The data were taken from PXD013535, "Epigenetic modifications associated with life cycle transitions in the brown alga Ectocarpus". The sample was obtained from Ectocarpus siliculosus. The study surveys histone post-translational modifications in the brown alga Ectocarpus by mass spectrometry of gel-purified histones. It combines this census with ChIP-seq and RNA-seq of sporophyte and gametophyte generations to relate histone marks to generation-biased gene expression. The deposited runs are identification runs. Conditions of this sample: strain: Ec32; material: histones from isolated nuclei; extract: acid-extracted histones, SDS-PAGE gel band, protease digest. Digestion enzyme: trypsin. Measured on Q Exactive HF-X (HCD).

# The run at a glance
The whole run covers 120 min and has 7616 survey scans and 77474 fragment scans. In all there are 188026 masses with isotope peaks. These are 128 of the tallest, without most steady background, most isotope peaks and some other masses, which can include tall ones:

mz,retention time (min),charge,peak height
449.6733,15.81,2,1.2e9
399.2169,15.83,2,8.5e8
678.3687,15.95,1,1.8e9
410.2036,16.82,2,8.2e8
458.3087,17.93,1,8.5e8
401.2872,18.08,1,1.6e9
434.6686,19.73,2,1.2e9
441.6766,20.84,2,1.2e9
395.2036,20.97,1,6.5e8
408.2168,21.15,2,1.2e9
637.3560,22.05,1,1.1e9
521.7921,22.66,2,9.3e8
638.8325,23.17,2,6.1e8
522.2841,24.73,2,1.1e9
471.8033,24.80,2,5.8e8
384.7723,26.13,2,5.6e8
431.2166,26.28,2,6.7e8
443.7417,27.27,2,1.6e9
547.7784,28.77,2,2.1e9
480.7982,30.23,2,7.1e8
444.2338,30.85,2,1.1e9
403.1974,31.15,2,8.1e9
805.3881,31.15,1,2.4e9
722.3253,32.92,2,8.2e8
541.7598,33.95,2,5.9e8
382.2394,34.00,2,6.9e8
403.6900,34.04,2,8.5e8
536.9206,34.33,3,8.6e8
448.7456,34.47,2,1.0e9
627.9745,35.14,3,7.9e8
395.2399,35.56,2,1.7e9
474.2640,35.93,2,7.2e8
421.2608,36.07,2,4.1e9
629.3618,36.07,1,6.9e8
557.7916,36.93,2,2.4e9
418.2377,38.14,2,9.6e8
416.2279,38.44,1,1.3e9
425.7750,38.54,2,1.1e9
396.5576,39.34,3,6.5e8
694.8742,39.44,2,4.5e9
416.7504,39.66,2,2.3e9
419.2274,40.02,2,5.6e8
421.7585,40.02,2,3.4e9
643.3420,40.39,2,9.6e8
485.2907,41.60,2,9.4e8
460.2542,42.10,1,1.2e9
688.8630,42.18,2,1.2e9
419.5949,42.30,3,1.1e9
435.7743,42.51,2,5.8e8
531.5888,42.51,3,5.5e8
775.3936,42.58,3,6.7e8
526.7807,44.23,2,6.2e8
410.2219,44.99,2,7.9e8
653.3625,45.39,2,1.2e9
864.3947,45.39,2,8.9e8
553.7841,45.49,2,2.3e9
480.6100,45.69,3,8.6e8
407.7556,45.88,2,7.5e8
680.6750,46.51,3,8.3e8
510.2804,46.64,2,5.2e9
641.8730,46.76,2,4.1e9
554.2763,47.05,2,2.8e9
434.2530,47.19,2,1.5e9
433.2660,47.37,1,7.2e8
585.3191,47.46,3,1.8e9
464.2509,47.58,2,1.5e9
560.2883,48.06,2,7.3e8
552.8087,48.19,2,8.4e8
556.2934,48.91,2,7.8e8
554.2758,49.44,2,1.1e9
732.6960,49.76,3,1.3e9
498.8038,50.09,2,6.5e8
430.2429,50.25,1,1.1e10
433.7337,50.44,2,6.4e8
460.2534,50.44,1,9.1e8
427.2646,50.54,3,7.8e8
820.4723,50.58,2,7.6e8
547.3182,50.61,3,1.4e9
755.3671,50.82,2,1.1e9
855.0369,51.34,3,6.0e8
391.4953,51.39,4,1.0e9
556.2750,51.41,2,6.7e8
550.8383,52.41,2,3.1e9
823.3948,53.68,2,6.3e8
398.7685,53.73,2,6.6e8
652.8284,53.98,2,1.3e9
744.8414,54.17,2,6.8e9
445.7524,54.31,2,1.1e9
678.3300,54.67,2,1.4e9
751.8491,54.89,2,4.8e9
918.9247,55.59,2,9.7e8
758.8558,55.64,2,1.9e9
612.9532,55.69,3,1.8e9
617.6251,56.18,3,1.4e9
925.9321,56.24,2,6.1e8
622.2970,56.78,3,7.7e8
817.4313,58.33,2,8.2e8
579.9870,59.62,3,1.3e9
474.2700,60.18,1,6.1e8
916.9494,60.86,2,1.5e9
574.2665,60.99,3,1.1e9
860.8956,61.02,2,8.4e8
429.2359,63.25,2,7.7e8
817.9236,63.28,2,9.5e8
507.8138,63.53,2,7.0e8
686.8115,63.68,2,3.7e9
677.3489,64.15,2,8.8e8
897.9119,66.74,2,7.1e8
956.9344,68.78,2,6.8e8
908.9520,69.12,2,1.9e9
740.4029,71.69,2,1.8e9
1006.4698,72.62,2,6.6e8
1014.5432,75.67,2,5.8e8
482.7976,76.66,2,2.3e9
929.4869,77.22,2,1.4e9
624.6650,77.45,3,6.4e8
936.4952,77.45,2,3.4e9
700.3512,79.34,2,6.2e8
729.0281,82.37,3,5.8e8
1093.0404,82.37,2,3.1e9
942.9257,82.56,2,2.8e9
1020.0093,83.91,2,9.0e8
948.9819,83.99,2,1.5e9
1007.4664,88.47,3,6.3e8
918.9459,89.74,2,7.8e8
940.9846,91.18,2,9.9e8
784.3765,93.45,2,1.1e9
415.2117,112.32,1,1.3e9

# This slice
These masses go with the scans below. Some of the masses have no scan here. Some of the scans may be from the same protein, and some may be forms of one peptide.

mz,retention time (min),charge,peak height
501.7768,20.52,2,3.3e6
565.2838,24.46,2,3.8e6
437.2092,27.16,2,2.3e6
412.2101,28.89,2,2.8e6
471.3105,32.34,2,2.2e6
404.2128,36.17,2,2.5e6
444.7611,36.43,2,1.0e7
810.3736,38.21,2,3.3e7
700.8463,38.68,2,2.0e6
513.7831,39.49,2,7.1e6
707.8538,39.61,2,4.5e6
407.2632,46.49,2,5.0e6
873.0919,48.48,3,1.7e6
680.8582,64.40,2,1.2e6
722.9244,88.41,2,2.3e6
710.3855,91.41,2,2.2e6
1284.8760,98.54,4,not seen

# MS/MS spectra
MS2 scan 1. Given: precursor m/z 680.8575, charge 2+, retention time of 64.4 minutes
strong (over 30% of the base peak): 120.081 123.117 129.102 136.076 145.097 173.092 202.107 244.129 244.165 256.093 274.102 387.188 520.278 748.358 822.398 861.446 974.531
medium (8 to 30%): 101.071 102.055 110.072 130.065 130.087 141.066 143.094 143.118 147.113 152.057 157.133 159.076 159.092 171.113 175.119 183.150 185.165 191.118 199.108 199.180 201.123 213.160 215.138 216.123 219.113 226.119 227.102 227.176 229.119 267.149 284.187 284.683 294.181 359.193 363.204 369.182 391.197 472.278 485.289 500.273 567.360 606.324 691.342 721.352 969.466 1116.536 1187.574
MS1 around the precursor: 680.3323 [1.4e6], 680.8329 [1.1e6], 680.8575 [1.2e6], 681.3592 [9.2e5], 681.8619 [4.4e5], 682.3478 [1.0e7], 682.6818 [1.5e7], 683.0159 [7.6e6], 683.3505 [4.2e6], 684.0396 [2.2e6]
Rank 1: GTDILLGGNPEFK 99%
Protein: Protein translocase subunit SecA (secA, D1J779)
What each peak is: 102.055 (immonium E) | 120.081 (immonium F) | 129.102 (y1-H2O) | 130.087 (y1-NH3) | 141.066 (b2-H2O) | 147.113 (y1) | 159.076 (b2) | 256.093 (b3-H2O) | 274.102 (b3) | 294.181 (y2) | 359.193 (a4) | 387.188 (b4) | 472.278 (a5) | 500.273 (b5) | 520.278 (y4) | 691.342 (y6) | 748.358 (y7) | 861.446 (y8) | 974.531 (y9)
Probably co-isolated: TAAFFTDSFQPK [z=2] - 173.092 (b2) | 244.129 (b3) | 244.165 (y2) | 391.197 (b4) | 606.324 (y5) | 721.352 (y6) | 822.398 (y7) | 969.466 (y8) | 1116.536 (y9) | 1187.574 (y10)

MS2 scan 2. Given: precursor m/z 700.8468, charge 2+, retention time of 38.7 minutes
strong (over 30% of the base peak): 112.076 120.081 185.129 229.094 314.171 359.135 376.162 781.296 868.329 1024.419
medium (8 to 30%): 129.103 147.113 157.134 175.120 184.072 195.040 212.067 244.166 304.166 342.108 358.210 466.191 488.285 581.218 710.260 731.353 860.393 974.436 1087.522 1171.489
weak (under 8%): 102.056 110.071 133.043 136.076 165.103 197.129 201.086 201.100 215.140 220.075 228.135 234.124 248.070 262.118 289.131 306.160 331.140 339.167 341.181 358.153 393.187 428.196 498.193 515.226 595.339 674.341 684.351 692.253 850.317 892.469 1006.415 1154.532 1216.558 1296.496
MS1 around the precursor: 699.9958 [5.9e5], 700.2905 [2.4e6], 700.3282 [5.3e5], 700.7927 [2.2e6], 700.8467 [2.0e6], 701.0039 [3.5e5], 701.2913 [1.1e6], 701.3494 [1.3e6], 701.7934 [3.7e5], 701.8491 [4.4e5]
Rank 1: LAELNEGGC(cam)VNPK 99%
Protein: IST1 homolog (Esi_0031_0081, D8LKW4)
What each peak is: 102.056 (immonium E) | 129.103 (y1-H2O) | 133.043 (immonium C(cam)) | 147.113 (y1) | 157.134 (a2) | 185.129 (b2) | 244.166 (y2) | 314.171 (b3) | 341.181 (y3-NH3) | 358.210 (y3) | 731.353 (y7) | 860.393 (y8) | 974.436 (y9) | 1087.522 (y10) | 1216.558 (y11)

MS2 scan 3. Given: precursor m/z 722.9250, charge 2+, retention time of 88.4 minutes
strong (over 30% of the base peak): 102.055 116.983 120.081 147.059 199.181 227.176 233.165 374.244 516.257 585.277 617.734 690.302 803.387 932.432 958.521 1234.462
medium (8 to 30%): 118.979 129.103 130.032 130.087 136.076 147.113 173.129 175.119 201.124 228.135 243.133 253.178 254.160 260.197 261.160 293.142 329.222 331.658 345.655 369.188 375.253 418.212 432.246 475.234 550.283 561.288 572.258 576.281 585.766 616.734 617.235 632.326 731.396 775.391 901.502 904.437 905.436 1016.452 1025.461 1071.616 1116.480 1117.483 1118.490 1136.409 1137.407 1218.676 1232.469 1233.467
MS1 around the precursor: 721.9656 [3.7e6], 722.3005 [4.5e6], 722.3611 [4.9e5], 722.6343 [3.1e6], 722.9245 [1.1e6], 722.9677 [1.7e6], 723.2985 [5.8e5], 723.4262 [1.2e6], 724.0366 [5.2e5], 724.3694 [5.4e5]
Rank 1: LLFLGGLVAEGDIK 99%
Protein: Rubredoxin-like domain-containing protein (Esi_0069_0074, D8LRN9)
What each peak is: 102.055 (immonium E) | 120.081 (immonium F) | 129.103 (y1-H2O) | 130.087 (y1-NH3) | 147.113 (y1) | 199.181 (a2) | 227.176 (b2) | 228.135 (int(LGG)) | 260.197 (y2) | 374.244 (b3) | 432.246 (y4) | 561.288 (y5) | 632.326 (y6) | 731.396 (y7) | 901.502 (y9) | 958.521 (y10) | 1071.616 (y11) | 1218.676 (y12)

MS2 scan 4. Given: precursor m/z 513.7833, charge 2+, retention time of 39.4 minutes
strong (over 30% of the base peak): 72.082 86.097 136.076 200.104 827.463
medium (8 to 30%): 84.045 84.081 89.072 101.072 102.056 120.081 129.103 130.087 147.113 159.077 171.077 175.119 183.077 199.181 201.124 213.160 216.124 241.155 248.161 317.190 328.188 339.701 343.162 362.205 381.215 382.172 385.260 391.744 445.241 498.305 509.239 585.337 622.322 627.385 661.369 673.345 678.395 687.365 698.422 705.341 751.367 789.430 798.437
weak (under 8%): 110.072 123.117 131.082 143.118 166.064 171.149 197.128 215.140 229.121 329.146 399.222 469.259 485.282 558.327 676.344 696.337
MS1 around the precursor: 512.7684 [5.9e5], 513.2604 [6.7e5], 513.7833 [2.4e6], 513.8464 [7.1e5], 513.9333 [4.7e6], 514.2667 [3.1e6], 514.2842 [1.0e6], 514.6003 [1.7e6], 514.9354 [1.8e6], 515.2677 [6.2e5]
Rank 1: AQEALEPLR 99%
Protein: Rubredoxin-like domain-containing protein (Esi_0069_0074, D8LRN9)
What each peak is: 84.045 (immonium E-H2O) | 86.097 (immonium L/I) | 101.072 (immonium Q) | 102.056 (immonium E) | 175.119 (y1) | 183.077 (b2-NH3) | 200.104 (b2) | 329.146 (b3) | 382.172 (b4-H2O) | 385.260 (y3) | 469.259 (y8-H2O^2) | 627.385 (y5) | 698.422 (y6) | 827.463 (y7)

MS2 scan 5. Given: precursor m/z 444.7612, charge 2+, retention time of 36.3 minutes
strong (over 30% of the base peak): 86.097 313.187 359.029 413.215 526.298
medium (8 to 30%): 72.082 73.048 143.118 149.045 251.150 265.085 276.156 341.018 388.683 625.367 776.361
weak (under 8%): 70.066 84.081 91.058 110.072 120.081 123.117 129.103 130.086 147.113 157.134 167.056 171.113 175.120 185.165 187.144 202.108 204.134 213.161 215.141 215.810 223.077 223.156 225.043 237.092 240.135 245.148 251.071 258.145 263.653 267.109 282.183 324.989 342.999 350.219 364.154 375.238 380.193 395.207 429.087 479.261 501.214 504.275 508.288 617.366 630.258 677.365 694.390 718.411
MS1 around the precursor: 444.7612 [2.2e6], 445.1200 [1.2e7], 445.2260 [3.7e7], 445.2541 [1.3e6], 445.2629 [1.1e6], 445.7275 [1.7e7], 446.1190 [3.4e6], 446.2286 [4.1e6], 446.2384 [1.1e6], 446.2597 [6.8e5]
Rank 1: AVTLETVR 60% or another sequence or form 40%
Protein: Rubredoxin-like domain-containing protein (Esi_0069_0074, D8LRN9), if the peptide is right
What each peak is: 72.082 (immonium V) | 86.097 (immonium L/I) | 143.118 (a2) | 171.113 (b2) | 175.120 (y1) | 375.238 (y3) | 504.275 (y4) | 617.366 (y5) | 718.411 (y6)

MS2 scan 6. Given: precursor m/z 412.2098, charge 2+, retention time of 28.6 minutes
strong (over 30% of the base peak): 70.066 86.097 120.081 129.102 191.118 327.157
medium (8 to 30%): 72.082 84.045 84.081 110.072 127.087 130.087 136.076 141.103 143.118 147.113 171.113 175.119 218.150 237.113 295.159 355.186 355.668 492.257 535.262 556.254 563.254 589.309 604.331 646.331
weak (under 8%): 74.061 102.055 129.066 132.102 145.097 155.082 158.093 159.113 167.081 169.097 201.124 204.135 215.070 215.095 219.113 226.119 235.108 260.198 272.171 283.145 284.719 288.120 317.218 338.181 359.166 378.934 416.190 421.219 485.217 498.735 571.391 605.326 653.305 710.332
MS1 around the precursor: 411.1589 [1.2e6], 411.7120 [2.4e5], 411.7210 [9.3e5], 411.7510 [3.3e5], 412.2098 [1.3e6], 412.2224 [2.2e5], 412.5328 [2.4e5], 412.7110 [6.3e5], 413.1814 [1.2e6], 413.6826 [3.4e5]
Rank 1: LGPAM(ox)YR 99%
Protein: Rubredoxin-like domain-containing protein (Esi_0069_0074, D8LRN9)
What each peak is: 70.066 (immonium P) | 86.097 (immonium L/I) | 136.076 (immonium Y) | 143.118 (a2) | 158.093 (y1-NH3) | 171.113 (b2) | 175.119 (y1) | 226.119 (int(GPA)) | 295.159 (y5-CH4SO^2) | 327.157 (y5^2) | 338.181 (y2) | 355.668 (y6^2) | 421.219 (y3-CH4SO) | 485.217 (y3) | 492.257 (y4-CH4SO) | 556.254 (y4) | 589.309 (y5-CH4SO) | 646.331 (y6-CH4SO) | 653.305 (y5) | 710.332 (y6)

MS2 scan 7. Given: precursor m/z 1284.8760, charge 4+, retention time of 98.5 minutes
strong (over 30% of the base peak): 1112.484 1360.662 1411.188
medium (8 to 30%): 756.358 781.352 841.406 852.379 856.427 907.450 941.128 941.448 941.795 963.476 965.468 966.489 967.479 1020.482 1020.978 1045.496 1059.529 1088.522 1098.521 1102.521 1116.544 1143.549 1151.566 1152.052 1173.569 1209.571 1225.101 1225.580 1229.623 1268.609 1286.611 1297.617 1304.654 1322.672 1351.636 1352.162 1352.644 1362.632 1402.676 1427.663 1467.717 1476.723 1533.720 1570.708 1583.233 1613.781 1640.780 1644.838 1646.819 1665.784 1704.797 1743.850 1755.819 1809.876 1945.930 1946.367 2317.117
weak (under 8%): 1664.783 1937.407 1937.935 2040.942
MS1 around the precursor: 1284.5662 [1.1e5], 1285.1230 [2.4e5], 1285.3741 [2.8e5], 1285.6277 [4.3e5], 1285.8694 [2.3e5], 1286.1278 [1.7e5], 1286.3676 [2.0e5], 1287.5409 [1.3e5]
Rank 1: no peptide assigned

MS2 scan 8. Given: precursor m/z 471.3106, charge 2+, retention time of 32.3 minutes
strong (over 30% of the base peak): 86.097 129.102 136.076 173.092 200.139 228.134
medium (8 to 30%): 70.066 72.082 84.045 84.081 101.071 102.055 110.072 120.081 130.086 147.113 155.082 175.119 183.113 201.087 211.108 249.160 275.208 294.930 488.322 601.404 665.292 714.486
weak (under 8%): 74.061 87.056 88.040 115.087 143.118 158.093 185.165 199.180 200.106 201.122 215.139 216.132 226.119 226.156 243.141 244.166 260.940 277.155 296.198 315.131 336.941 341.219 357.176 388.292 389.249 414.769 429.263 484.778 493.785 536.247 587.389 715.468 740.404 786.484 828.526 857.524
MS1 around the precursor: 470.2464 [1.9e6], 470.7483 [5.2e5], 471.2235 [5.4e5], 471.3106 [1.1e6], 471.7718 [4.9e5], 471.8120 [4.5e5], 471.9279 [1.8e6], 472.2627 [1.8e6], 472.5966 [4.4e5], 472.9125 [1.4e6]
Rank 1: LNLLVNKK 99%
Protein: IST1 homolog (Esi_0031_0081, D8LKW4)
What each peak is: 72.082 (immonium V) | 84.081 (immonium K-NH3) | 86.097 (immonium L/I) | 87.056 (immonium N) | 129.102 (y1-H2O) | 130.086 (y1-NH3) | 147.113 (y1) | 200.139 (a2) | 211.108 (b2-NH3) | 228.134 (b2) | 275.208 (y2) | 341.219 (b3) | 389.249 (y3) | 414.769 (y7^2) | 488.322 (y4) | 601.404 (y5) | 714.486 (y6) | 828.526 (y7)

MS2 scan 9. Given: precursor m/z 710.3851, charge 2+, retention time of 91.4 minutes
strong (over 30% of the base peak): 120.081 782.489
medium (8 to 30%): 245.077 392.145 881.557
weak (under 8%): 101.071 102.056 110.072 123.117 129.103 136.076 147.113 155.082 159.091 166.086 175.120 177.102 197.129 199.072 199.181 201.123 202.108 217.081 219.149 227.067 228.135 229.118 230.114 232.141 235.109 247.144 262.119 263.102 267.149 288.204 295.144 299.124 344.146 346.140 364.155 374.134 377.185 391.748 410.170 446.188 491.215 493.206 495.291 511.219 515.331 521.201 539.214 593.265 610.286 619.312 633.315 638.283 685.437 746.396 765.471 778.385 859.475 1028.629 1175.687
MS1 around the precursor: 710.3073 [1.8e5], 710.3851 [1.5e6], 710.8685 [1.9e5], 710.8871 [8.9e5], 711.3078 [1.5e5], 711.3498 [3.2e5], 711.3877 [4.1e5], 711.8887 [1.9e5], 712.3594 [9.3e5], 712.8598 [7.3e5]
Rank 1: EDFFVPGINLIR 99%
Protein: Protein translocase subunit SecA (secA, D1J779)
What each peak is: 102.056 (a1) | 120.081 (immonium F) | 155.082 (int(PG)) | 175.120 (y1) | 197.129 (int(VP)) | 217.081 (a2) | 219.149 (int(FV-CO)) | 227.067 (b2-H2O) | 228.135 (int(IN)) | 235.109 (int(DF-CO)) | 245.077 (b2) | 247.144 (int(FV)) | 263.102 (int(DF)) | 267.149 (int(FF-CO)) | 288.204 (y2) | 295.144 (int(FF)) | 374.134 (b3-H2O) | 391.748 (y7^2) | 392.145 (b3) | 410.170 (int(DFF)) | 495.291 (int(PGINL)) | 511.219 (a4) | 515.331 (y4) | 521.201 (b4-H2O) | 539.214 (b4) | 610.286 (a5) | 638.283 (b5) | 685.437 (y6) | 782.489 (y7) | 881.557 (y8) | 1028.629 (y9) | 1175.687 (y10)

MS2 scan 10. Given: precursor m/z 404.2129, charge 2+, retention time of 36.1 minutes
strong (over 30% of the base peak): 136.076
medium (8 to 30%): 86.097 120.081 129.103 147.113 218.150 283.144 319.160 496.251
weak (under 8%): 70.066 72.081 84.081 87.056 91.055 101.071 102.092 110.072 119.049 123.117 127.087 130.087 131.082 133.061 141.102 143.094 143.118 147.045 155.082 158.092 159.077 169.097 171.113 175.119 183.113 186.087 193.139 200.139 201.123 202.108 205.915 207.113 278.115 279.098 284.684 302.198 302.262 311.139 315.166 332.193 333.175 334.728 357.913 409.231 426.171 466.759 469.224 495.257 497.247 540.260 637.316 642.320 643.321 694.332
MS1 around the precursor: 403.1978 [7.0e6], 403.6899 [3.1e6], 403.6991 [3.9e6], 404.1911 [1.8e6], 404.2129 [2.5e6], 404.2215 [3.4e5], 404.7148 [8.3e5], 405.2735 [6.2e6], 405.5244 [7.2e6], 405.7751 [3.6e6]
Relative to scan 6, this peptide measures about 15.99 Da lighter. Recurring here: scan 6's b2 and y1. Shifted by that mass, divided by the ion's charge: that scan's y3 to 469.224, y4 to 540.260, y5 to 637.316, y5^2 to 319.160, y6 to 694.332.
Rank 1: LGPAMYR 98%
Protein: Rubredoxin-like domain-containing protein (Esi_0069_0074, D8LRN9)
What each peak is: 70.066 (immonium P) | 86.097 (immonium L/I) | 127.087 (int(GP-CO)) | 136.076 (immonium Y) | 141.102 (int(PA-CO)) | 143.118 (a2) | 155.082 (int(GP)) | 158.092 (y1-NH3) | 169.097 (int(PA)) | 171.113 (b2) | 175.119 (y1) | 319.160 (y5^2) | 469.224 (y3) | 540.260 (y4) | 637.316 (y5) | 694.332 (y6)

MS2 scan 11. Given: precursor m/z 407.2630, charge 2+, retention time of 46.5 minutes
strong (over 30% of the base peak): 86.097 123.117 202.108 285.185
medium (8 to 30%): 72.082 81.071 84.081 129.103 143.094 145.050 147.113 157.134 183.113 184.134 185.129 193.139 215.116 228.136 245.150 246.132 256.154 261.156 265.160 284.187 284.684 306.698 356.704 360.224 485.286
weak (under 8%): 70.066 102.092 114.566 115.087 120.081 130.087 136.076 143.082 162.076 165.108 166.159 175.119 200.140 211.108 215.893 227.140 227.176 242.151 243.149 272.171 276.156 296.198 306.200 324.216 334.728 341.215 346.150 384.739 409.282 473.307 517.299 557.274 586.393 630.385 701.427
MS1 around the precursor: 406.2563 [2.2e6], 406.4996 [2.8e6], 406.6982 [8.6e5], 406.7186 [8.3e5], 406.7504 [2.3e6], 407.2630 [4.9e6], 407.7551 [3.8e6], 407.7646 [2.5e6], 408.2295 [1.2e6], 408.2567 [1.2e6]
Against scan 8, this peptide measures about 128.10 Da lighter. Recurring here: scan 8's b2, b3 and y1. Shifted by that mass: that scan's y3 to 261.156 (y2 here), y4 to 360.224 (y3 here), y5 to 473.307 (y4 here), y6 to 586.393 (y5 here).
Rank 1: LNLLVNK 75% or another sequence or form 25%
Protein: IST1 homolog (Esi_0031_0081, D8LKW4), if the peptide is right
What each peak is: 72.082 (immonium V) | 84.081 (immonium K-NH3) | 86.097 (immonium L/I) | 129.103 (y1-H2O) | 130.087 (y1-NH3) | 147.113 (y1) | 200.140 (a2) | 211.108 (b2-NH3) | 228.136 (b2) | 261.156 (y2) | 285.185 (y5-NH3^2) | 341.215 (b3) | 360.224 (y3) | 473.307 (y4) | 586.393 (y5)

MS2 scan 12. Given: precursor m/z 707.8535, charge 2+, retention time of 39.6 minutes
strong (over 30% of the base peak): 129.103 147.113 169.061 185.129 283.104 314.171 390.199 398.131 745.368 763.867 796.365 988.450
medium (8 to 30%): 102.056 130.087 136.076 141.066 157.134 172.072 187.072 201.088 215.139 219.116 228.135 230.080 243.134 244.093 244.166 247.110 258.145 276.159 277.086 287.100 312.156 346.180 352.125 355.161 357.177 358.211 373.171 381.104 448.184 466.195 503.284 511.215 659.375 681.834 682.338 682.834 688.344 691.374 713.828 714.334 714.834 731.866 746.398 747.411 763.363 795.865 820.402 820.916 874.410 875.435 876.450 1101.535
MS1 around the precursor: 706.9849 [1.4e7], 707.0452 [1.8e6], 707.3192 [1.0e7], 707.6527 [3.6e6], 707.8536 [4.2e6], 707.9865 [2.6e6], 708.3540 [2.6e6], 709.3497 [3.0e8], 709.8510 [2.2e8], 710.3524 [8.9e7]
Against scan 2, the neutral mass is about 14.01 Da heavier. Recurring here: that scan's b2, b3, y1, y2 and y3. Shifted by that mass: that scan's y7 to 745.368, y8 to 874.410, y9 to 988.450, y10 to 1101.535.
Rank 1: LAELNEGGC(pam)VNPK 70% or another sequence or form 30%
Protein: IST1 homolog (Esi_0031_0081, D8LKW4), if the peptide is right
What each peak is: 102.056 (immonium E) | 129.103 (y1-H2O) | 130.087 (y1-NH3) | 147.113 (y1) | 157.134 (a2) | 185.129 (b2) | 244.093 (int(EGG)) | 244.166 (y2) | 314.171 (b3) | 357.177 (int(ELN)) | 358.211 (y3) | 688.344 (y6) | 745.368 (y7) | 874.410 (y8) | 988.450 (y9) | 1101.535 (y10)

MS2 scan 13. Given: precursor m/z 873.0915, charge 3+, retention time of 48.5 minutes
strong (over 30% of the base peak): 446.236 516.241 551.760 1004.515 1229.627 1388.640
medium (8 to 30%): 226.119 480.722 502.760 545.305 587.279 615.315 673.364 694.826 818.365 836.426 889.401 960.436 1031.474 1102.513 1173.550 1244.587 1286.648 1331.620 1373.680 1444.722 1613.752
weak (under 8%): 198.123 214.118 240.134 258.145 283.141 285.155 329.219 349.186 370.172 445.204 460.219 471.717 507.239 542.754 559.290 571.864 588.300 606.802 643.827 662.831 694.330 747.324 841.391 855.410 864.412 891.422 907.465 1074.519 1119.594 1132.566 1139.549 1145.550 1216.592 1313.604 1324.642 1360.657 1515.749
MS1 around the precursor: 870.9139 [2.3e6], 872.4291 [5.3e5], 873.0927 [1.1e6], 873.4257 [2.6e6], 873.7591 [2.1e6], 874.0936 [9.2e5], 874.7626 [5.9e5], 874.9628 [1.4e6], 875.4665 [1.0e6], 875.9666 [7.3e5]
Rank 1: SSTDREAAAAAAAASGPQPAYQVPSSR 99%
Protein: IST1 homolog (Esi_0031_0081, D8LKW4)
What each peak is: 198.123 (int(PQ-CO)) | 214.118 (int(AAA)) | 226.119 (int(PQ)) | 283.141 (int(GPQ)) | 285.155 (int(AAAA)) | 349.186 (y3) | 370.172 (int(SGPQ)) | 445.204 (b9^2) | 446.236 (y4) | 460.219 (int(QPAY)) | 471.717 (b10-H2O^2) | 480.722 (b10^2) | 502.760 (y9^2) | 507.239 (b11-H2O^2) | 516.241 (b11^2) | 542.754 (b12-H2O^2) | 545.305 (y5) | 551.760 (b12^2) | 559.290 (int(PAYQV)) | 587.279 (b13^2) | 606.802 (y11-NH3^2) | 615.315 (y11^2) | 643.827 (y12^2) | 673.364 (y6) | 694.826 (b16^2) | 747.324 (b7) | 818.365 (b8) | 836.426 (y7) | 889.401 (b9) | 891.422 (b20^2) | 907.465 (y8) | 960.436 (b10) | 1004.515 (y9) | 1031.474 (b11) | 1074.519 (a12) | 1102.513 (b12) | 1132.566 (y10) | 1145.550 (a13) | 1173.550 (b13) | 1216.592 (a14) | 1229.627 (y11) | 1244.587 (b14) | 1286.648 (y12) | 1313.604 (b15-H2O) | 1331.620 (b15) | 1373.680 (y13) | 1388.640 (b16) | 1444.722 (y14) | 1515.749 (y15) | 1613.752 (b18)

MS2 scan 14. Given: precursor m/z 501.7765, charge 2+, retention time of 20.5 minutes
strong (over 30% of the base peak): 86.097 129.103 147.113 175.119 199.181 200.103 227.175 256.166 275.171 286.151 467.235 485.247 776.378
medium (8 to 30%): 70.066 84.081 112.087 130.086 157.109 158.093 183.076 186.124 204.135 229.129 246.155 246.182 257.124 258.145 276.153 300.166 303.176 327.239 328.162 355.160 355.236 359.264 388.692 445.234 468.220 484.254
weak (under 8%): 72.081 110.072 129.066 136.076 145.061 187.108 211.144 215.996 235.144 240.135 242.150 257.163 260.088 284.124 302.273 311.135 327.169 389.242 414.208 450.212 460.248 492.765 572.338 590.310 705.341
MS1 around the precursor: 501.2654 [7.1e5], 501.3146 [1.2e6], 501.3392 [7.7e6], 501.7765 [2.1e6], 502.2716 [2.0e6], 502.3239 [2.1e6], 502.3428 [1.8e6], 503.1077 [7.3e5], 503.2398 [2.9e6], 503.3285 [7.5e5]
Rank 1: LLADGKEEK 90%
Protein: IST1 homolog (Esi_0031_0081, D8LKW4)
What each peak is: 84.081 (immonium K-NH3) | 86.097 (immonium L/I) | 129.103 (y1-H2O) | 130.086 (y1-NH3) | 147.113 (y1) | 199.181 (a2) | 227.175 (b2) | 258.145 (y2-H2O) | 276.153 (y2) | 388.692 (y7^2) | 445.234 (y8^2) | 590.310 (y5) | 705.341 (y6) | 776.378 (y7)

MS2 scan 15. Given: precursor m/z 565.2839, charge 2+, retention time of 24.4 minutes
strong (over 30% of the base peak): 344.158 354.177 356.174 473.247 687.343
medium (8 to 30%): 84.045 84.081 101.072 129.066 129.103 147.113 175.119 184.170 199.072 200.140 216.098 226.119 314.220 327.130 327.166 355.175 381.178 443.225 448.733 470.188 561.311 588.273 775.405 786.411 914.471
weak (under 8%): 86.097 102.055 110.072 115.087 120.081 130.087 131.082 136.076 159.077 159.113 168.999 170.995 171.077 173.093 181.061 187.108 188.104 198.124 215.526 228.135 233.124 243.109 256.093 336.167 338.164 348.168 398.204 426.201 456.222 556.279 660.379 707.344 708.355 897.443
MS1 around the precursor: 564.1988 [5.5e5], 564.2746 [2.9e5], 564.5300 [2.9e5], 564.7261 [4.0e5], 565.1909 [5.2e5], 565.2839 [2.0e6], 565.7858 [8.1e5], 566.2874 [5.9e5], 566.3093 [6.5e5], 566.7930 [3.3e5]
Rank 1: TNQVVDPNSR 99%
Protein: Rubredoxin-like domain-containing protein (Esi_0069_0074, D8LRN9)
What each peak is: 84.045 (immonium Q-NH3) | 101.072 (immonium Q) | 175.119 (y1) | 188.104 (a2) | 199.072 (b2-NH3) | 200.140 (int(QV-CO)) | 216.098 (b2) | 228.135 (int(QV)) | 243.109 (int(NQ)) | 327.130 (b3-NH3) | 344.158 (b3) | 426.201 (b4-NH3) | 443.225 (b4) | 448.733 (y8-H2O^2) | 456.222 (y4-NH3) | 473.247 (y4) | 556.279 (p-H2O^2) | 588.273 (y5) | 687.343 (y6) | 786.411 (y7) | 897.443 (y8-NH3) | 914.471 (y8)

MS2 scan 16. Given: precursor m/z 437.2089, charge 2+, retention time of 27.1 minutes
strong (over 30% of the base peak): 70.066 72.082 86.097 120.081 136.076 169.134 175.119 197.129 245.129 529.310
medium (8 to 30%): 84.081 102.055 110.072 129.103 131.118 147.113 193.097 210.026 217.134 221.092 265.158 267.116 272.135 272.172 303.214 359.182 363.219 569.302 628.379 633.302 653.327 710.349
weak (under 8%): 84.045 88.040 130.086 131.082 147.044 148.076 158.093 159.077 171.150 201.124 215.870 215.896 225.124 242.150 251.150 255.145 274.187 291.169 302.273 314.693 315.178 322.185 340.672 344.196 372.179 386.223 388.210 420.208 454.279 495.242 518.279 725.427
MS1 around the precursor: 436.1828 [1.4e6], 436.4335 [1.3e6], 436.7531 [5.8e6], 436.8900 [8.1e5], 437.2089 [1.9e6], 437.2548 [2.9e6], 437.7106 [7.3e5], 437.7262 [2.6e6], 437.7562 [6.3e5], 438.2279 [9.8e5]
Rank 1: YGSEYVR 85% or another sequence or form 15%
Protein: IST1 homolog (Esi_0031_0081, D8LKW4)
What each peak is: 72.082 (immonium V) | 84.045 (immonium E-H2O) | 102.055 (immonium E) | 136.076 (immonium Y) | 158.093 (y1-NH3) | 175.119 (y1) | 193.097 (a2) | 221.092 (b2) | 274.187 (y2) | 653.327 (y5) | 710.349 (y6)
Probably co-isolated: FPVPEKR [z=2] - 245.129 (b2) | 303.214 (y2) | 344.196 (b3) | 529.310 (y4) | 628.379 (y5) | 725.427 (y6)

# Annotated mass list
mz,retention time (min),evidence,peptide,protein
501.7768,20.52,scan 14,LLADGKEEK,IST1 homolog (D8LKW4)
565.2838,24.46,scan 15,TNQVVDPNSR,Rubredoxin-like domain-containing protein (D8LRN9)
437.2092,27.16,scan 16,YGSEYVR,IST1 homolog (D8LKW4)
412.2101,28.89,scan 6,LGPAM(ox)YR,Rubredoxin-like domain-containing protein (D8LRN9)
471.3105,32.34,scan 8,LNLLVNKK,IST1 homolog (D8LKW4)
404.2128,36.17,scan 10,LGPAMYR,Rubredoxin-like domain-containing protein (D8LRN9)
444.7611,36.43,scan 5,AVTLETVR (uncertain),"Rubredoxin-like domain-containing protein (D8LRN9), if the peptide is right"
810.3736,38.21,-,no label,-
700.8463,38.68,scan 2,LAELNEGGC(cam)VNPK,IST1 homolog (D8LKW4)
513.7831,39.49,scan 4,AQEALEPLR,Rubredoxin-like domain-containing protein (D8LRN9)
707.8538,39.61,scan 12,LAELNEGGC(pam)VNPK (uncertain),"IST1 homolog (D8LKW4), if the peptide is right"
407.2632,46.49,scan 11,LNLLVNK (uncertain),"IST1 homolog (D8LKW4), if the peptide is right"
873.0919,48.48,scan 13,SSTDREAAAAAAAASGPQPAYQVPSSR,IST1 homolog (D8LKW4)
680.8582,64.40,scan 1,GTDILLGGNPEFK,secA
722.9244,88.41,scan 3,LLFLGGLVAEGDIK,Rubredoxin-like domain-containing protein (D8LRN9)
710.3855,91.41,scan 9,EDFFVPGINLIR,secA
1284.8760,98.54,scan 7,no label,-

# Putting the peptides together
- Scans 1 and 9: 2 peptides of Protein translocase subunit SecA (secA, D1J779). These scans cover residues 488-500 and 516-527 of its 876 residues.
- Scans 2, 8, 13, 14 and 16: 5 peptides of IST1 homolog (Esi_0031_0081, D8LKW4). These scans cover residues 28-35, 49-57, 132-151 and 191-217 of its 427 residues. Scans 11 and 12 may belong here too.
- Scans 3, 4, 6, 10 and 15: 4 peptides of Rubredoxin-like domain-containing protein (Esi_0069_0074, D8LRN9). These scans cover residues 133-142, 209-215 and 276-298 of its 465 residues. Scan 5 may belong here too.